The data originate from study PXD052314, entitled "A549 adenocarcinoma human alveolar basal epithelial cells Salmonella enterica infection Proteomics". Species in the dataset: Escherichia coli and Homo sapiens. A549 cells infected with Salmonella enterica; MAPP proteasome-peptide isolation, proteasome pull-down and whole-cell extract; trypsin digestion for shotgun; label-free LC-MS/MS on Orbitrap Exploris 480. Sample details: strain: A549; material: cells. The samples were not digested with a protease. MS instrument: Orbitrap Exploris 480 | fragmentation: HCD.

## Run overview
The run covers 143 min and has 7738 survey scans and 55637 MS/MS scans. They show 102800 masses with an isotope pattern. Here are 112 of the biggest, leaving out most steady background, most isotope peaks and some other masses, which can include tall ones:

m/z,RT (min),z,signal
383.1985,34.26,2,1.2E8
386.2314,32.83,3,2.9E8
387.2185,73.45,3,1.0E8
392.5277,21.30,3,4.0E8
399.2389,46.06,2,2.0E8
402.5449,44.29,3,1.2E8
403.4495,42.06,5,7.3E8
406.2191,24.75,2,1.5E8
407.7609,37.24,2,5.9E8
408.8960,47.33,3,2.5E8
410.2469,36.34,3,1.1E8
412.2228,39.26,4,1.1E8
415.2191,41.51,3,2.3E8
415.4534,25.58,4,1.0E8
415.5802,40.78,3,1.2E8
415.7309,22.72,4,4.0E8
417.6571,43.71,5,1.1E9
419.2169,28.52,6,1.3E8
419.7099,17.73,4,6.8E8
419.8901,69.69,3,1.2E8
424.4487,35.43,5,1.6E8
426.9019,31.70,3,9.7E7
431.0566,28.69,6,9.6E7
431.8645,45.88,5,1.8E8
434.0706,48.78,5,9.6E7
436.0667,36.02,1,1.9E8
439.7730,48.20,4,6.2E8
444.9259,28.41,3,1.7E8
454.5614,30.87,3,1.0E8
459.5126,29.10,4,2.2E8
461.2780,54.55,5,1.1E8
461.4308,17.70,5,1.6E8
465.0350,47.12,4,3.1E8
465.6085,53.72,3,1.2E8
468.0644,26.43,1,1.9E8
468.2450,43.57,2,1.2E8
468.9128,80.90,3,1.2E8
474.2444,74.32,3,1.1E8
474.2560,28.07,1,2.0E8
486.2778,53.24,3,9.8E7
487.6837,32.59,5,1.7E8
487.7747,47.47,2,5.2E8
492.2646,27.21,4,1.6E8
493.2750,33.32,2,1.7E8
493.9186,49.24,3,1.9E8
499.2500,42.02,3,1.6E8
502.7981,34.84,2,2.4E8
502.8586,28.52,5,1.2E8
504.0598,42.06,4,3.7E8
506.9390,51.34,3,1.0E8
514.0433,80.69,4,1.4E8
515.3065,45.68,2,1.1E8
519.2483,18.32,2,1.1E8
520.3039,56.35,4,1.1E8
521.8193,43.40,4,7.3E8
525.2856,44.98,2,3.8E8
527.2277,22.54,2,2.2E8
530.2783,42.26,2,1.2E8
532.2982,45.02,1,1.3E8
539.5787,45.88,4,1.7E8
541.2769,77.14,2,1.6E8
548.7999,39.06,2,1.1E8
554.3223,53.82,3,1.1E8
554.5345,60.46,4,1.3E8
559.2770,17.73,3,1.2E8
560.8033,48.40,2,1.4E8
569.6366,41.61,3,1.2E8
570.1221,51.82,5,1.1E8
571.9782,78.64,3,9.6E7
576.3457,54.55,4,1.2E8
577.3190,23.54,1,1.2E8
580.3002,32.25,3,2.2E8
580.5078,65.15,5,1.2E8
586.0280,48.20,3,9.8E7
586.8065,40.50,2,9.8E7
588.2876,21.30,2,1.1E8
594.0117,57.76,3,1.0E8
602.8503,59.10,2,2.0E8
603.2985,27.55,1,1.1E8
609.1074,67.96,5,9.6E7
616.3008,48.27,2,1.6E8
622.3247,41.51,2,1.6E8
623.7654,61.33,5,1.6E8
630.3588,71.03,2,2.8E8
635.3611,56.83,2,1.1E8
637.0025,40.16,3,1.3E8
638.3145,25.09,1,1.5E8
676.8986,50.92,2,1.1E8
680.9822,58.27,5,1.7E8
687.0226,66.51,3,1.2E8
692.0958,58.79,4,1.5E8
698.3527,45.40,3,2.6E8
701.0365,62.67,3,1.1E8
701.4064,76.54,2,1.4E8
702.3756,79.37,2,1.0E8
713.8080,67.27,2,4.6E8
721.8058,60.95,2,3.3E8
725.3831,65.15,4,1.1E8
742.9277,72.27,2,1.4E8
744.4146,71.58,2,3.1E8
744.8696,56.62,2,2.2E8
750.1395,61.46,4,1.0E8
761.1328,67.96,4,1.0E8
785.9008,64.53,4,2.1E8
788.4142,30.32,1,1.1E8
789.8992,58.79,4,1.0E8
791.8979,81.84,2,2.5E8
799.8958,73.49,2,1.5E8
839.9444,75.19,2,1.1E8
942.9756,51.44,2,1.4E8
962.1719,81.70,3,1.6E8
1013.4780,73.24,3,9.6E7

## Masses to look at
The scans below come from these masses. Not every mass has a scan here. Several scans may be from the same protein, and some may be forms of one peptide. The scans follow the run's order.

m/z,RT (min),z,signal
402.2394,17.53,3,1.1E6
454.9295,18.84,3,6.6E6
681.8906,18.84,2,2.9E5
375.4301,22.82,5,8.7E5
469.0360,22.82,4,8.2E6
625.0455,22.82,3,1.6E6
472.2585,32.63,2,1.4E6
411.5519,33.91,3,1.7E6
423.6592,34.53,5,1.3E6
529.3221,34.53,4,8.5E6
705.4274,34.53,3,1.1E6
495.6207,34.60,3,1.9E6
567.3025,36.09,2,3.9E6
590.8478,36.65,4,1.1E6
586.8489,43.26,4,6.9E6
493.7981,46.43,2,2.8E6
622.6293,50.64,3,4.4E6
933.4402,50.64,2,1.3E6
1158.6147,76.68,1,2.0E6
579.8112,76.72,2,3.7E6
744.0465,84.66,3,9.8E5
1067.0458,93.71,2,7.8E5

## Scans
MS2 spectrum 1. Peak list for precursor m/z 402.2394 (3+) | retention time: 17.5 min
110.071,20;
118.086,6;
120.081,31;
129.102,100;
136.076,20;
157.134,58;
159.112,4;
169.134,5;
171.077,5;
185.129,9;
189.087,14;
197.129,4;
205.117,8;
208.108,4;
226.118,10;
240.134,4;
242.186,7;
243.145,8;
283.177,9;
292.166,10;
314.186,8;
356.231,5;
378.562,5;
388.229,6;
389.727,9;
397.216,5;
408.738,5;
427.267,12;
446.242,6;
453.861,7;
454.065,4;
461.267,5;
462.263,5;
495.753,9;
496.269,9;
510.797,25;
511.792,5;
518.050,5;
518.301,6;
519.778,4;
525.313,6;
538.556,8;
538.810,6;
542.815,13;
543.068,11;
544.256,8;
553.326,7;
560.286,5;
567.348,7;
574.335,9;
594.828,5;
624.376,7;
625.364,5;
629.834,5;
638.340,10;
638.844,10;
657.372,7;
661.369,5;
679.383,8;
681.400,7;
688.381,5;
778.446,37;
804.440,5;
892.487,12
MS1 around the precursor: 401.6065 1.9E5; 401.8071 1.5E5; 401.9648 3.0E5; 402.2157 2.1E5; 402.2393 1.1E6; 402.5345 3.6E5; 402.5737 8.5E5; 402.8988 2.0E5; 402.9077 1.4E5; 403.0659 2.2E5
Best hit: ALKNPGKYKSV, confident
Source protein: S-formylglutathione hydrolase (ESD, P10768)
Matched peaks: 118.086 (y1+) | 136.076 (imm(Y)) | 157.134 (a2+) | 185.129 (b2+) | 205.117 (y2+) | 283.177 (PGK internal) | 356.231 (LKN internal) | 378.562 (y10+++) | 389.727 (y7++) | 427.267 (b4+) | 446.242 (PGKY internal) | 496.269 (y4+) | 510.797 (y9++) | 574.335 (PGKYK internal) | 624.376 (y5+) | 661.369 (PGKYKS internal) | 681.400 (y6+) | 778.446 (y7+) | 892.487 (y8+)

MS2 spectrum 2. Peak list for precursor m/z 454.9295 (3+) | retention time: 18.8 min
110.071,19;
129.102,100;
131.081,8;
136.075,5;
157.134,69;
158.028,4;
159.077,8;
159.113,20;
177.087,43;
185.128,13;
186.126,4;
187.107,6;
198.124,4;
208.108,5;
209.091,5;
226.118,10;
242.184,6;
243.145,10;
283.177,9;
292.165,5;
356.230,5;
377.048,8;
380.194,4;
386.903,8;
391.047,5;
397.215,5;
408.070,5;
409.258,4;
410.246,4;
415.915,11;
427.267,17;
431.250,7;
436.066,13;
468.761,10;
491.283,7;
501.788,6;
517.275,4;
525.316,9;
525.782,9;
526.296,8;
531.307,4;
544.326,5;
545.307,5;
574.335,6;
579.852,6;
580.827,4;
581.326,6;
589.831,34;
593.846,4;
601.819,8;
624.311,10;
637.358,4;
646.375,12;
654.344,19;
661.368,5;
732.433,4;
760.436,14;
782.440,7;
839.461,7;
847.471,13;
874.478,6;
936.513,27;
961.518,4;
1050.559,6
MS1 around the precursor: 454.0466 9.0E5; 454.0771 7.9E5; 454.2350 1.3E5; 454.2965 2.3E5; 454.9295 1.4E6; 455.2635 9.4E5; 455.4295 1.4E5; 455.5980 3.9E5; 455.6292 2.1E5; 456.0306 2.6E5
Against scan 1, the neutral mass is about 158.07 Da heavier. Recurring here: scan 1's b2+ and b4+. Moved by the same mass, divided by the ion's charge: scan 1's y4+ to 654.344 (y6+ here), y5+ to 782.440 (y7+ here), y6+ to 839.461 (y8+ here), y7+ to 936.513 (y9+ here), y7++ to 468.761 (y9++ here).
Best hit: ALKNPGKYKSVSA, confident
Source protein: S-formylglutathione hydrolase (ESD, P10768)
Matched peaks: 136.075 (imm(Y)) | 157.134 (a2+) | 159.077 (y2-H2O+) | 159.113 (SV-CO internal) | 177.087 (y2+) | 185.128 (b2+) | 186.126 (GK internal) | 187.107 (SV internal) | 242.184 (LK internal) | 243.145 (KN internal) | 283.177 (PGK internal) | 292.165 (KY internal) | 356.230 (LKN internal) | 409.258 (b4-H2O+) | 427.267 (b4+) | 431.250 (y12+++) | 468.761 (y9++) | 491.283 (y5+) | 517.275 (y10-NH3++) | 525.782 (y10++) | 574.335 (PGKYK internal) | 580.827 (y11-H2O++) | 589.831 (y11++) | 593.846 (b11++) | 646.375 (y12++) | 654.344 (y6+) | 661.368 (PGKYKS internal) | 782.440 (y7+) | 839.461 (y8+) | 936.513 (y9+) | 1050.559 (y10+)

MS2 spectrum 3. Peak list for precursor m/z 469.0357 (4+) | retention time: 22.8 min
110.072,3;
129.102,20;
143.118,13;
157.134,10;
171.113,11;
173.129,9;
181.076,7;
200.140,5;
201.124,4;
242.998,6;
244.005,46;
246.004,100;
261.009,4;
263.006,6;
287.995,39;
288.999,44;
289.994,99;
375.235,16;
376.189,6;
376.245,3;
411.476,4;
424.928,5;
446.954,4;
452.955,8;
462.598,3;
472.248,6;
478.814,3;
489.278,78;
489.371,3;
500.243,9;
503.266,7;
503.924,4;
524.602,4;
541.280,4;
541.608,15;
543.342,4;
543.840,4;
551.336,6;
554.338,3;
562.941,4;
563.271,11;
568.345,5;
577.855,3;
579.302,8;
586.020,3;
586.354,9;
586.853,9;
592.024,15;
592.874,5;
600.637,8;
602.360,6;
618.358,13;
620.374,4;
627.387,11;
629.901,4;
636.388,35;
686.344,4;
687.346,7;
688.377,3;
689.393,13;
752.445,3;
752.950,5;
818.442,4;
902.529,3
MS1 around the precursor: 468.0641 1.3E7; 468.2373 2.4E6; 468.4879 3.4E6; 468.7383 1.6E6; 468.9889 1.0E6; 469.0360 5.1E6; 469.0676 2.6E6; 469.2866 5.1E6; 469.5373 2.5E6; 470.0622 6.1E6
Best hit: VAAKKTKKSLESINSRL, confident
Source protein: Large ribosomal subunit protein eL30 (RPL30, P62888)
Matched peaks: 143.118 (a2+) | 171.113 (b2+) | 375.235 (y3+) | 472.248 (y4-NH3+) | 489.278 (y4+) | 568.345 (y15+++) | 592.024 (y16+++) | 592.874 (b11++) | 602.360 (y5+) | 627.387 (b12-H2O++) | 636.388 (b12++) | 689.393 (y6+) | 752.445 (y13++) | 752.950 (y13++ isotope) | 818.442 (y7+)

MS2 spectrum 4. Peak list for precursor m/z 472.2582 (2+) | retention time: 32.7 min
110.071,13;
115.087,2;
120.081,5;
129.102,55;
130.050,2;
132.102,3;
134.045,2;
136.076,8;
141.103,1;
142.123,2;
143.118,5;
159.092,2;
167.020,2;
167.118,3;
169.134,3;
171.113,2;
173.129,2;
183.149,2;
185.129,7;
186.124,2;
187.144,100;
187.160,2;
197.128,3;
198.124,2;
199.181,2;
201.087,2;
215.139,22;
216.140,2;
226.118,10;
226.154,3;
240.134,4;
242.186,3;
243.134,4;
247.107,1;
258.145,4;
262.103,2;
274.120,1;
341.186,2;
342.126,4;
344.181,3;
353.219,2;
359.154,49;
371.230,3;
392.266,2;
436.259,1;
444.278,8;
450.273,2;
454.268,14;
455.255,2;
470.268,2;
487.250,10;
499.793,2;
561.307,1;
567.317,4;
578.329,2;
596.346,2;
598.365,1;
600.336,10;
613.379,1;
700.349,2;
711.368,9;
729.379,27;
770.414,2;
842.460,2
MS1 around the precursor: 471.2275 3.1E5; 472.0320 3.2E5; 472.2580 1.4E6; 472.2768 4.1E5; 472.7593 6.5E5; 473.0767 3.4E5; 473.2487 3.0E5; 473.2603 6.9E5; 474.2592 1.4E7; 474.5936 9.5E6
Best hit: TLELKPQD, confident
Source protein: Protein-lysine N-trimethyltransferase SMYD5 (SMYD5, Q6GMV2)
Matched peaks: 134.045 (y1+) | 187.144 (a2+) | 197.128 (b2-H2O+) | 198.124 (PQ-CO internal) | 215.139 (b2+) | 226.118 (PQ internal) | 226.154 (KP internal) | 242.186 (LK internal) | 243.134 (LE internal) | 262.103 (y2+) | 342.126 (y3-NH3+) | 344.181 (b3+) | 353.219 (ELK-H2O internal) | 359.154 (y3+) | 371.230 (ELK internal) | 487.250 (y4+) | 600.336 (y5+) | 711.368 (y6-H2O+) | 729.379 (y6+) | 842.460 (y7+)

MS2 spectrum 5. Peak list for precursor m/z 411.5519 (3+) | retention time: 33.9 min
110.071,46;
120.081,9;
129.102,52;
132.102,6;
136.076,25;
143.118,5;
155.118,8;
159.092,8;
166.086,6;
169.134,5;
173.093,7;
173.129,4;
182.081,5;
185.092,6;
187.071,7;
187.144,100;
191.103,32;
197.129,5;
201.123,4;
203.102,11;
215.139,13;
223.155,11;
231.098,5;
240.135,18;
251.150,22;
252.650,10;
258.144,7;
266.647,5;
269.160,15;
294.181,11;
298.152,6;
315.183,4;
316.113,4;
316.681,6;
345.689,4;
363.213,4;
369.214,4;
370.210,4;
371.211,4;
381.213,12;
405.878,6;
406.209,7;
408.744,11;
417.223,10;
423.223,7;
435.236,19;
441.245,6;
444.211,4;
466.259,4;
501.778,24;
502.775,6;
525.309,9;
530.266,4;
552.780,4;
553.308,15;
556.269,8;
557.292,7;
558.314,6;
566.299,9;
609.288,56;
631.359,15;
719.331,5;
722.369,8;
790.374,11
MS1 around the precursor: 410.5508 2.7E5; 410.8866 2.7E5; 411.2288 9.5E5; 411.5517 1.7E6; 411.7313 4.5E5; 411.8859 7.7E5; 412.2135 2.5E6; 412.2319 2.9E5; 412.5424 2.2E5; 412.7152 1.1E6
Best hit: KWKAYDATHL, confident
Source protein: S-formylglutathione hydrolase (ESD, P10768)
Matched peaks: 110.071 (imm(H)) | 132.102 (y1+) | 136.076 (imm(Y)) | 159.092 (imm(W)) | 251.150 (y2-H2O+) | 269.160 (y2+) | 298.152 (b2-NH3+) | 315.183 (b2+) | 370.210 (y3+) | 405.878 (precursor-NH3+++) | 406.209 (precursor-NH3+++ isotope) | 423.223 (b7-H2O++) | 441.245 (y4+) | 552.780 (y9++) | 556.269 (y5+) | 719.331 (y6+) | 790.374 (y7+)

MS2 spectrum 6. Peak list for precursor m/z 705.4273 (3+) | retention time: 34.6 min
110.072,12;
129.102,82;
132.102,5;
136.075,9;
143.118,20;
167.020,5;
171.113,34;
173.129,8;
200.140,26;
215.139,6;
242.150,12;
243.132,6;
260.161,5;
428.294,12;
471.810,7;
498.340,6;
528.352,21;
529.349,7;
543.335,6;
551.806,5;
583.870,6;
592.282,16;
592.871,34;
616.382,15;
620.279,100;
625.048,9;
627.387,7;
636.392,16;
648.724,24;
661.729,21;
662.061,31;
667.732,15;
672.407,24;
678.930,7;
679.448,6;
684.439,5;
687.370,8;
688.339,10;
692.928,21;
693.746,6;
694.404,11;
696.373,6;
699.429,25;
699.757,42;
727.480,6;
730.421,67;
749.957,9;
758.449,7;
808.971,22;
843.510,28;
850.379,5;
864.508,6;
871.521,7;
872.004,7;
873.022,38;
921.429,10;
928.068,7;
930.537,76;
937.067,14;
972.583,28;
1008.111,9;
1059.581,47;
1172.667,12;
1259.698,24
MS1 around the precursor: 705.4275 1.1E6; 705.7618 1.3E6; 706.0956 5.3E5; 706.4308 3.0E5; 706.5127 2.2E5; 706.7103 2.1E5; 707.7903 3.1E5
Against scan 3, the neutral mass is about 241.15 Da heavier. The peaks in common include scan 3's b2+, b11++ and b12++. Moved by the same mass: that scan's y3+ to 616.382 (y5+ here), y4+ to 730.421 (y6+ here), y5+ to 843.510 (y7+ here), y6+ to 930.537 (y8+ here), y7+ to 1059.581 (y9+ here).
Best hit: VAAKKTKKSLESINSRLQL, confident
Source protein: Large ribosomal subunit protein eL30 (RPL30, P62888)
Matched peaks: 132.102 (y1+) | 143.118 (a2+) | 171.113 (b2+) | 200.140 (AK internal) | 242.150 (b3+) | 243.132 (y2-NH3+) | 260.161 (y2+) | 428.294 (b8++) | 471.810 (b9++) | 498.340 (b5+) | 528.352 (b10++) | 529.349 (y4+) | 583.870 (b11-H2O++) | 592.871 (b11++) | 616.382 (y5+) | 625.048 (y16+++) | 627.387 (b12-H2O++) | 636.392 (b12++) | 648.724 (y17+++) | 672.407 (y18+++) | 692.928 (b13++) | 694.404 (y12++) | 699.429 (precursor-H2O+++) | 699.757 (precursor-NH3+++) | 727.480 (b7+) | 730.421 (y6+) | 749.957 (b14++) | 758.449 (y13++) | 808.971 (y14++) | 843.510 (y7+) | 864.508 (y15-NH3++) | 871.521 (b16++) | 873.022 (y15++) | 928.068 (b17++) | 930.537 (y8+) | 937.067 (y16++) | 972.583 (y17++) | 1008.111 (y18++) | 1059.581 (y9+) | 1172.667 (y10+) | 1259.698 (y11+)

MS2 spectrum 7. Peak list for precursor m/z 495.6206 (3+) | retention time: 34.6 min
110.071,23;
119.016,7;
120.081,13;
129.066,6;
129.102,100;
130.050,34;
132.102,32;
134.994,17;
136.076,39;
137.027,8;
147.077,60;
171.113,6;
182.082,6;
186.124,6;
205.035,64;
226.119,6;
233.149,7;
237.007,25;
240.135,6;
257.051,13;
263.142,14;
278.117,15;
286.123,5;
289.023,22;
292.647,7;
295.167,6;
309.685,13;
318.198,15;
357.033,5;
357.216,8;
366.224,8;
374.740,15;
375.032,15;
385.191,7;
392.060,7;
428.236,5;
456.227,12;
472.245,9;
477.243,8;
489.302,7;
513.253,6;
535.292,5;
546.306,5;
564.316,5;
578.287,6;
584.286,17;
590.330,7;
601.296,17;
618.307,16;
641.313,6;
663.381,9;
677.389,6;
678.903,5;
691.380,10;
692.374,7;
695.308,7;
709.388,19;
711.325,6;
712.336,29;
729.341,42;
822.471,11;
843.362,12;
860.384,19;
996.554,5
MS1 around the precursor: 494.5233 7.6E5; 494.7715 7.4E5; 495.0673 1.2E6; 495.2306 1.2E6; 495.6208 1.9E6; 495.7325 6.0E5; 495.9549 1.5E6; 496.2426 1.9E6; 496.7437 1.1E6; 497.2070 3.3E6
Best hit: KSGKYVLGYKQTL, confident
Source protein: Large ribosomal subunit protein eL30 (RPL30, P62888)
Matched peaks: 132.102 (y1+) | 136.076 (imm(Y)) | 233.149 (y2+) | 489.302 (y4+) | 546.306 (b5-H2O+) | 564.316 (b5+) | 663.381 (b6+) | 677.389 (b12++) | 691.380 (y6-H2O+) | 709.388 (y6+) | 822.471 (y7+) | 996.554 (b9+)

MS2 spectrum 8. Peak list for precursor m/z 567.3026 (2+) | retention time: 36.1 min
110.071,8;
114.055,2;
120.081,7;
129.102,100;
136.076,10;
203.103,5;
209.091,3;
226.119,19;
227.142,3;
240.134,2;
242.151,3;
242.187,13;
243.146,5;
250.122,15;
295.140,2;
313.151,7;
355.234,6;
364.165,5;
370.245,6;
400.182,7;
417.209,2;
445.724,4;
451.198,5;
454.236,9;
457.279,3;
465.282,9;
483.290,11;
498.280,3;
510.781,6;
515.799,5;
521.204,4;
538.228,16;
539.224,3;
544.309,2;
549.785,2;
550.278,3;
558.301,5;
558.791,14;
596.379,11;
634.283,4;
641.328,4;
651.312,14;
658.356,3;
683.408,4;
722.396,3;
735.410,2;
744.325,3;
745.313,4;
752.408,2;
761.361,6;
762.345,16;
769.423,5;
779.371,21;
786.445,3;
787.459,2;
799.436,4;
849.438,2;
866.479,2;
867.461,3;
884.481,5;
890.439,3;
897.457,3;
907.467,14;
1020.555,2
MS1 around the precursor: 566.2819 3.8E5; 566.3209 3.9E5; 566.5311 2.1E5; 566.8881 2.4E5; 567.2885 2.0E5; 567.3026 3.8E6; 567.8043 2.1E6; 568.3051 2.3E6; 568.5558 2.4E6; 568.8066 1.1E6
Best hit: [Acetyl]-ALKQISSNKC, confident
Source protein: S-formylglutathione hydrolase (ESD, P10768)
Matched peaks: 114.055 (b1+) | 227.142 (b2+) | 242.151 (QI internal) | 242.187 (LK internal) | 243.146 (NK internal) | 250.122 (y2+) | 355.234 (b3+) | 364.165 (y3+) | 370.245 (LKQ internal) | 417.209 (SSNK internal) | 445.724 (y8-NH3++) | 451.198 (y4+) | 454.236 (y8++) | 457.279 (KQIS internal) | 465.282 (b4-H2O+) | 483.290 (b4+) | 498.280 (b9-NH3++) | 510.781 (y9++) | 521.204 (y5-NH3+) | 538.228 (y5+) | 558.301 (precursor-H2O++) | 558.791 (precursor-NH3++) | 596.379 (b5+) | 634.283 (y6-NH3+) | 651.312 (y6+) | 683.408 (b6+) | 761.361 (y7-H2O+) | 762.345 (y7-NH3+) | 779.371 (y7+) | 866.479 (b8-H2O+) | 867.461 (b8-NH3+) | 884.481 (b8+) | 890.439 (y8-NH3+) | 907.467 (y8+) | 1020.555 (y9+)

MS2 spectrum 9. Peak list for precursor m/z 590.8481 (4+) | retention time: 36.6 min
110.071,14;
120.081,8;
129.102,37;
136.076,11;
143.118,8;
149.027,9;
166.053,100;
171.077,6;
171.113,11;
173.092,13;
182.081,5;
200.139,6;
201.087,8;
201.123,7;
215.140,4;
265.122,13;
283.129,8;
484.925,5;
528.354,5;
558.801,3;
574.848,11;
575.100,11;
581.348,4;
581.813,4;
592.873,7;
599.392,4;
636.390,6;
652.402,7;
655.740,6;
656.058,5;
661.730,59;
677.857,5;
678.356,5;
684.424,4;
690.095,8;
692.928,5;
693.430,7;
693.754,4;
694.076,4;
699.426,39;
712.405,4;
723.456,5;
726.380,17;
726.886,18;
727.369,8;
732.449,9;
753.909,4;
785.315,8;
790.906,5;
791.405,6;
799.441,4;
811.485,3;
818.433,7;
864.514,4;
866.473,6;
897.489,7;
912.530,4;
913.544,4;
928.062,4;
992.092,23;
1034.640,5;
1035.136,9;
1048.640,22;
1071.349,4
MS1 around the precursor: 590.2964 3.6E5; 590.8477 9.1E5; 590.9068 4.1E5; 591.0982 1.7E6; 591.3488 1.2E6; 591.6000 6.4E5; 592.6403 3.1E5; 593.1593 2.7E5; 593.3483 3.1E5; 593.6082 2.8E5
Compared with scan 6, this peptide measures about 246.10 Da heavier. Recurring here: scan 6's b2+, b10++, b11++, b12++, b13++ and b17++.
Best hit: VAAKKTKKSLESINSRLQLVM[Oxidation], confident
Source protein: Large ribosomal subunit protein eL30 (RPL30, P62888)
Matched peaks: 143.118 (a2+) | 166.053 (y1+) | 171.113 (b2+) | 200.139 (AK internal) | 201.123 (y2-CH4SO+) | 265.122 (y2+) | 528.354 (b10++) | 574.848 (precursor-CH4SO++++) | 575.100 (precursor-CH4SO++++ isotope) | 581.348 (b16+++) | 592.873 (b11++) | 599.392 (b6+) | 636.390 (b12++) | 661.730 (b18+++) | 684.424 (b13-NH3++) | 692.928 (b13++) | 693.430 (b13++ isotope) | 699.426 (b19+++) | 732.449 (b20+++) | 912.530 (y8-CH4SO+) | 928.062 (b17++) | 992.092 (b18++) | 1048.640 (b19++)

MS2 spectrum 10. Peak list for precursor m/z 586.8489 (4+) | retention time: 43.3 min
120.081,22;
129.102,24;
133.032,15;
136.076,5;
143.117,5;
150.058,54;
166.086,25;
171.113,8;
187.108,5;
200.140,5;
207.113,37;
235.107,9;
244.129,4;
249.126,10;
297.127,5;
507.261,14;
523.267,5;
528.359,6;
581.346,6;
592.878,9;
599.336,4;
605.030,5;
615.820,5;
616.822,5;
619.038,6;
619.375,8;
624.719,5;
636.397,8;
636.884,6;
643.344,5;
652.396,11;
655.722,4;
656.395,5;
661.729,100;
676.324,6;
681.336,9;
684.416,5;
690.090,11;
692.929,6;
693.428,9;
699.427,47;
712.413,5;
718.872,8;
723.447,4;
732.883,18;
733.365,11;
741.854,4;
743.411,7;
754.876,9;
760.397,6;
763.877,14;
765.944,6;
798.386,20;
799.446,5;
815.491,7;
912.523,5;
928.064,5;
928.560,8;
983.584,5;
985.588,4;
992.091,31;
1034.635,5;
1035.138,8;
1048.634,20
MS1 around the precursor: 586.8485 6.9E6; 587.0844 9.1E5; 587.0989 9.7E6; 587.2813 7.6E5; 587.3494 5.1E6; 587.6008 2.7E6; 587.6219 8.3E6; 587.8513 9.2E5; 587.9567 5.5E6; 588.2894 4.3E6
Against scan 9, this peptide measures about 16.00 Da lighter. Recurring here: that scan's b12++, b13++, b16+++, b17++, b18++, b18+++, b19++ and b19+++. Shifted by that mass: that scan's y1+ to 150.058, y2+ to 249.126.
Best hit: VAAKKTKKSLESINSRLQLVM, confident
Source protein: Large ribosomal subunit protein eL30 (RPL30, P62888)
Matched peaks: 143.117 (a2+) | 150.058 (y1+) | 171.113 (b2+) | 200.140 (AK internal) | 249.126 (y2+) | 528.359 (b10++) | 581.346 (b16+++) | 592.878 (b11++) | 619.038 (b17+++) | 619.375 (b17+++ isotope) | 636.397 (b12++) | 661.729 (b18+++) | 684.416 (b13-NH3++) | 692.929 (b13++) | 693.428 (b13++ isotope) | 699.427 (b19+++) | 928.064 (b17++) | 928.560 (b17++ isotope) | 983.584 (b18-NH3++) | 992.091 (b18++) | 1048.634 (b19++)

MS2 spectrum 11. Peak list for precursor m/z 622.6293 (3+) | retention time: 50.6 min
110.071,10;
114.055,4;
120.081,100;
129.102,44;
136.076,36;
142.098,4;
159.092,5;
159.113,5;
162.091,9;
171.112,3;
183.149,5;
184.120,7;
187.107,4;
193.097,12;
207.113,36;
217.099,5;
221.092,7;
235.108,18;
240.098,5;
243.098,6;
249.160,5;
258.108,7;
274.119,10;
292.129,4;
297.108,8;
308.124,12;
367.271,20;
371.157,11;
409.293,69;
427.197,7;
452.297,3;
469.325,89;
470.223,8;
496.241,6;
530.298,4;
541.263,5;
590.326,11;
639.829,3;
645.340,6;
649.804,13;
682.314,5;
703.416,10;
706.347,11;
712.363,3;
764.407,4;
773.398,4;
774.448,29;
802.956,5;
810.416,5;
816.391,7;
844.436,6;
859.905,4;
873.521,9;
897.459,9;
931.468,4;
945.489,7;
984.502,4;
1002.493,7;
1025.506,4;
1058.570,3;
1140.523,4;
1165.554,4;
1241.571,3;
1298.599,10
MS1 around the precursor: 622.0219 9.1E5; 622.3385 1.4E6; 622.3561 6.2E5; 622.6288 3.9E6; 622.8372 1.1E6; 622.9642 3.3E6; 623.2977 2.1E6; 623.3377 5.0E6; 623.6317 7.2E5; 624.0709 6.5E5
Best hit: FSGYLGTDQSKWKAYD, confident
Source protein: S-formylglutathione hydrolase (ESD, P10768)
Matched peaks: 120.081 (imm(F)) | 136.076 (imm(Y)) | 159.092 (imm(W)) | 207.113 (a2+) | 217.099 (b2-H2O+) | 235.108 (b2+) | 274.119 (b3-H2O+) | 292.129 (b3+) | 297.108 (y2+) | 308.124 (SGY internal) | 496.241 (y4+) | 649.804 (y11++) | 682.314 (y5+) | 706.347 (y12++) | 810.416 (y6+) | 816.391 (y14++) | 859.905 (y15++) | 1025.506 (y8+) | 1140.523 (y9+) | 1241.571 (y10+) | 1298.599 (y11+)

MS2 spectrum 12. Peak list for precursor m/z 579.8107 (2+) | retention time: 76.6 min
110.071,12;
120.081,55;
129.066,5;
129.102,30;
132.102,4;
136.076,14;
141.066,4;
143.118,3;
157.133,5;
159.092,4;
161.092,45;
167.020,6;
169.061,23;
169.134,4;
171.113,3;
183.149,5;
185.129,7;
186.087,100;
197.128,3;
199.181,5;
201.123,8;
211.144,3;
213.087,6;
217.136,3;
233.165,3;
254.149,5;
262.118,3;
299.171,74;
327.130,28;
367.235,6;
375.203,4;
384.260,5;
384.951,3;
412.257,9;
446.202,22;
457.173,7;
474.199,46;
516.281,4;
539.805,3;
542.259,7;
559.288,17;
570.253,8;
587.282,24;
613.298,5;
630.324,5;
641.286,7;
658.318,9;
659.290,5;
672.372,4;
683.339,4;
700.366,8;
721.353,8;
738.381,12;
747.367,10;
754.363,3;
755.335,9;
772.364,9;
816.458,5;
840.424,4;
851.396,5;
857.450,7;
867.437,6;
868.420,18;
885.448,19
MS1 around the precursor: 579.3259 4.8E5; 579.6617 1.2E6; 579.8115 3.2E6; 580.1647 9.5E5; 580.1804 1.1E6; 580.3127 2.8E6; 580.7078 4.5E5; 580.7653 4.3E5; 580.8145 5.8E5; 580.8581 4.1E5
Best hit: GQLLPDNFIAA, confident
Source protein: S-formylglutathione hydrolase (ESD, P10768)
Matched peaks: 120.081 (imm(F)) | 157.133 (IA-CO internal) | 161.092 (y2+) | 169.061 (b2-NH3+) | 183.149 (LP-CO internal) | 185.129 (IA internal) | 186.087 (b2+) | 211.144 (LP internal) | 213.087 (PD internal) | 262.118 (NF internal) | 299.171 (b3+) | 327.130 (PDN internal) | 375.203 (NFI internal) | 384.260 (a4+) | 412.257 (b4+) | 474.199 (PDNF internal) | 587.282 (PDNFI internal) | 658.318 (PDNFIA internal) | 721.353 (b7-NH3+) | 738.381 (b7+) | 747.367 (y7+) | 857.450 (a8+) | 867.437 (b8-H2O+) | 868.420 (b8-NH3+) | 885.448 (b8+)

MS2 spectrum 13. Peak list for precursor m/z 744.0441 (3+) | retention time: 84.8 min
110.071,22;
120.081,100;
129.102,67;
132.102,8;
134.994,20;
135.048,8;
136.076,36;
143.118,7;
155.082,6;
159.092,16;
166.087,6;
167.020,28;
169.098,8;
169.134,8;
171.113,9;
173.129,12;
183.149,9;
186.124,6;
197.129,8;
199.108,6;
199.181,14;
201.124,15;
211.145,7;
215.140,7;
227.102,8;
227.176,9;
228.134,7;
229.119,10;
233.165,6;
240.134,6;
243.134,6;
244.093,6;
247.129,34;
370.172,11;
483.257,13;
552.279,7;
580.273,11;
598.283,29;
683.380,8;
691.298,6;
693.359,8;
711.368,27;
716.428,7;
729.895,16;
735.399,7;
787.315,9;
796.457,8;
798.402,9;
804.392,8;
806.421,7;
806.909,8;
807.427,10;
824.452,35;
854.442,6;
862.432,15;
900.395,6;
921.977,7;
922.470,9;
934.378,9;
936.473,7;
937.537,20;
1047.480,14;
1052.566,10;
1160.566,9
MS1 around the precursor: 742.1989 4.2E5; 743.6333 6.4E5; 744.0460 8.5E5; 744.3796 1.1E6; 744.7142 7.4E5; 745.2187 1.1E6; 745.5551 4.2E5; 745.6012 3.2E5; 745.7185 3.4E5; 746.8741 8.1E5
Best hit: PGSQLDILIDQGKDDQFLLD, confident
Source protein: S-formylglutathione hydrolase (ESD, P10768)
Matched peaks: 120.081 (imm(F)) | 155.082 (b2+) | 186.124 (GK internal) | 199.181 (IL-CO internal) | 227.176 (IL internal) | 229.119 (y2-H2O+) | 244.093 (DQ internal) | 247.129 (y2+) | 370.172 (b4+) | 483.257 (b5+) | 580.273 (b6-H2O+) | 598.283 (b6+) | 683.380 (b13++) | 693.359 (b7-H2O+) | 711.368 (b7+) | 796.457 (a8+) | 798.402 (b15++) | 807.427 (b8-NH3+) | 824.452 (b8+) | 862.432 (b16++) | 921.977 (y16-H2O++) | 922.470 (y16-NH3++) | 937.537 (b9+) | 1052.566 (b10+) | 1160.566 (y10-H2O+)

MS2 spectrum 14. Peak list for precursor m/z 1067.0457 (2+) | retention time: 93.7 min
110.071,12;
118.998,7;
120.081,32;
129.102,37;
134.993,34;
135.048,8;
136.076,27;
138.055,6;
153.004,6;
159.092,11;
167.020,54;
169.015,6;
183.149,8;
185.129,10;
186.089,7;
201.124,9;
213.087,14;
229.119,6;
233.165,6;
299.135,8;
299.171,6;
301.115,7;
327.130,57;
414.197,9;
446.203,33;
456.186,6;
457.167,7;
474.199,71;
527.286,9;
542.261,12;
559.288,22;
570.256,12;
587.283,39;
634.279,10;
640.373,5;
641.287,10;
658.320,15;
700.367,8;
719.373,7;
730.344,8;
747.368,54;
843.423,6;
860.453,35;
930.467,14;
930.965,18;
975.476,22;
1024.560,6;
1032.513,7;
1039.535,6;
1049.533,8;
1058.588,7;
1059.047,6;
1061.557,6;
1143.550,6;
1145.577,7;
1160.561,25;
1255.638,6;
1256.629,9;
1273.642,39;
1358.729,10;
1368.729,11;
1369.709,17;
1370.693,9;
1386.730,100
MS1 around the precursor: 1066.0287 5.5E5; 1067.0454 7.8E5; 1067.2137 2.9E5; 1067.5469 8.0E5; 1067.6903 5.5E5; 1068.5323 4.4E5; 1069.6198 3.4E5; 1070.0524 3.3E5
Compared with scan 12, the neutral mass is about 974.47 Da heavier. Shifted by that mass: scan 12's b2+ to 1160.561 (b10+ here), b3+ to 1273.642 (b11+ here), b4+ to 1386.730 (b12+ here).
Best hit: KDDQFLLDGQLLPDNFIAA, confident
Source protein: S-formylglutathione hydrolase (ESD, P10768)
Matched peaks: 120.081 (imm(F)) | 299.171 (GQL internal) | 301.115 (DGQ internal) | 327.130 (PDN internal) | 414.197 (LDGQ internal) | 474.199 (PDNF internal) | 587.283 (PDNFI internal) | 634.279 (b5+) | 658.320 (PDNFIA internal) | 719.373 (a6+) | 730.344 (b6-NH3+) | 747.368 (b6+) | 843.423 (b7-NH3+) | 860.453 (b7+) | 930.467 (b16++) | 930.965 (b16++ isotope) | 975.476 (b8+) | 1160.561 (b10+) | 1255.638 (b11-H2O+) | 1256.629 (b11-NH3+) | 1273.642 (b11+) | 1358.729 (a12+) | 1368.729 (b12-H2O+) | 1369.709 (b12-NH3+) | 1386.730 (b12+)

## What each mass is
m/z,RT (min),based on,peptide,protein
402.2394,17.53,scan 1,ALKNPGKYKSV,ESD
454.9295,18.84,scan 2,ALKNPGKYKSVSA,ESD
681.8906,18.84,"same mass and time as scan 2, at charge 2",ALKNPGKYKSVSA,ESD
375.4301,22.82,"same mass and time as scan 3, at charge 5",VAAKKTKKSLESINSRL,RPL30
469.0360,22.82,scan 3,VAAKKTKKSLESINSRL,RPL30
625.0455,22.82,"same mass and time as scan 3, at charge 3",VAAKKTKKSLESINSRL,RPL30
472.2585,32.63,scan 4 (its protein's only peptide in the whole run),TLELKPQD,SMYD5 (rests on one peptide)
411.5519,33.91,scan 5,KWKAYDATHL,ESD
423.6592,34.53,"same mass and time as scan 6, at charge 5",VAAKKTKKSLESINSRLQL,RPL30
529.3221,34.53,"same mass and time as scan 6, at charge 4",VAAKKTKKSLESINSRLQL,RPL30
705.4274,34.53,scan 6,VAAKKTKKSLESINSRLQL,RPL30
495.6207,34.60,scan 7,KSGKYVLGYKQTL,RPL30
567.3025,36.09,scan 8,[Acetyl]-ALKQISSNKC,ESD
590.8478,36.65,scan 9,VAAKKTKKSLESINSRLQLVM[Oxidation],RPL30
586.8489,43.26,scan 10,VAAKKTKKSLESINSRLQLVM,RPL30
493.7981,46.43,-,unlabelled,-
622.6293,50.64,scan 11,FSGYLGTDQSKWKAYD,ESD
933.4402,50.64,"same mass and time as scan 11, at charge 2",FSGYLGTDQSKWKAYD,ESD
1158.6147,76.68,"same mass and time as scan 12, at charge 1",GQLLPDNFIAA,ESD
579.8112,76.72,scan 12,GQLLPDNFIAA,ESD
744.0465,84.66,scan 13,PGSQLDILIDQGKDDQFLLD,ESD
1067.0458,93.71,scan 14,KDDQFLLDGQLLPDNFIAA,ESD

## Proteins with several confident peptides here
- Scans 1, 2, 5, 8, 11, 12, 13 and 14: 8 peptides of S-formylglutathione hydrolase (ESD, P10768). These scans cover residues 2-11, 159-171, 188-207 and 212-242 of its 282 residues.
- Scans 3, 6, 7, 9 and 10: 4 peptides of Large ribosomal subunit protein eL30 (RPL30, P62888). These scans cover residues 2-35 of its 115 residues.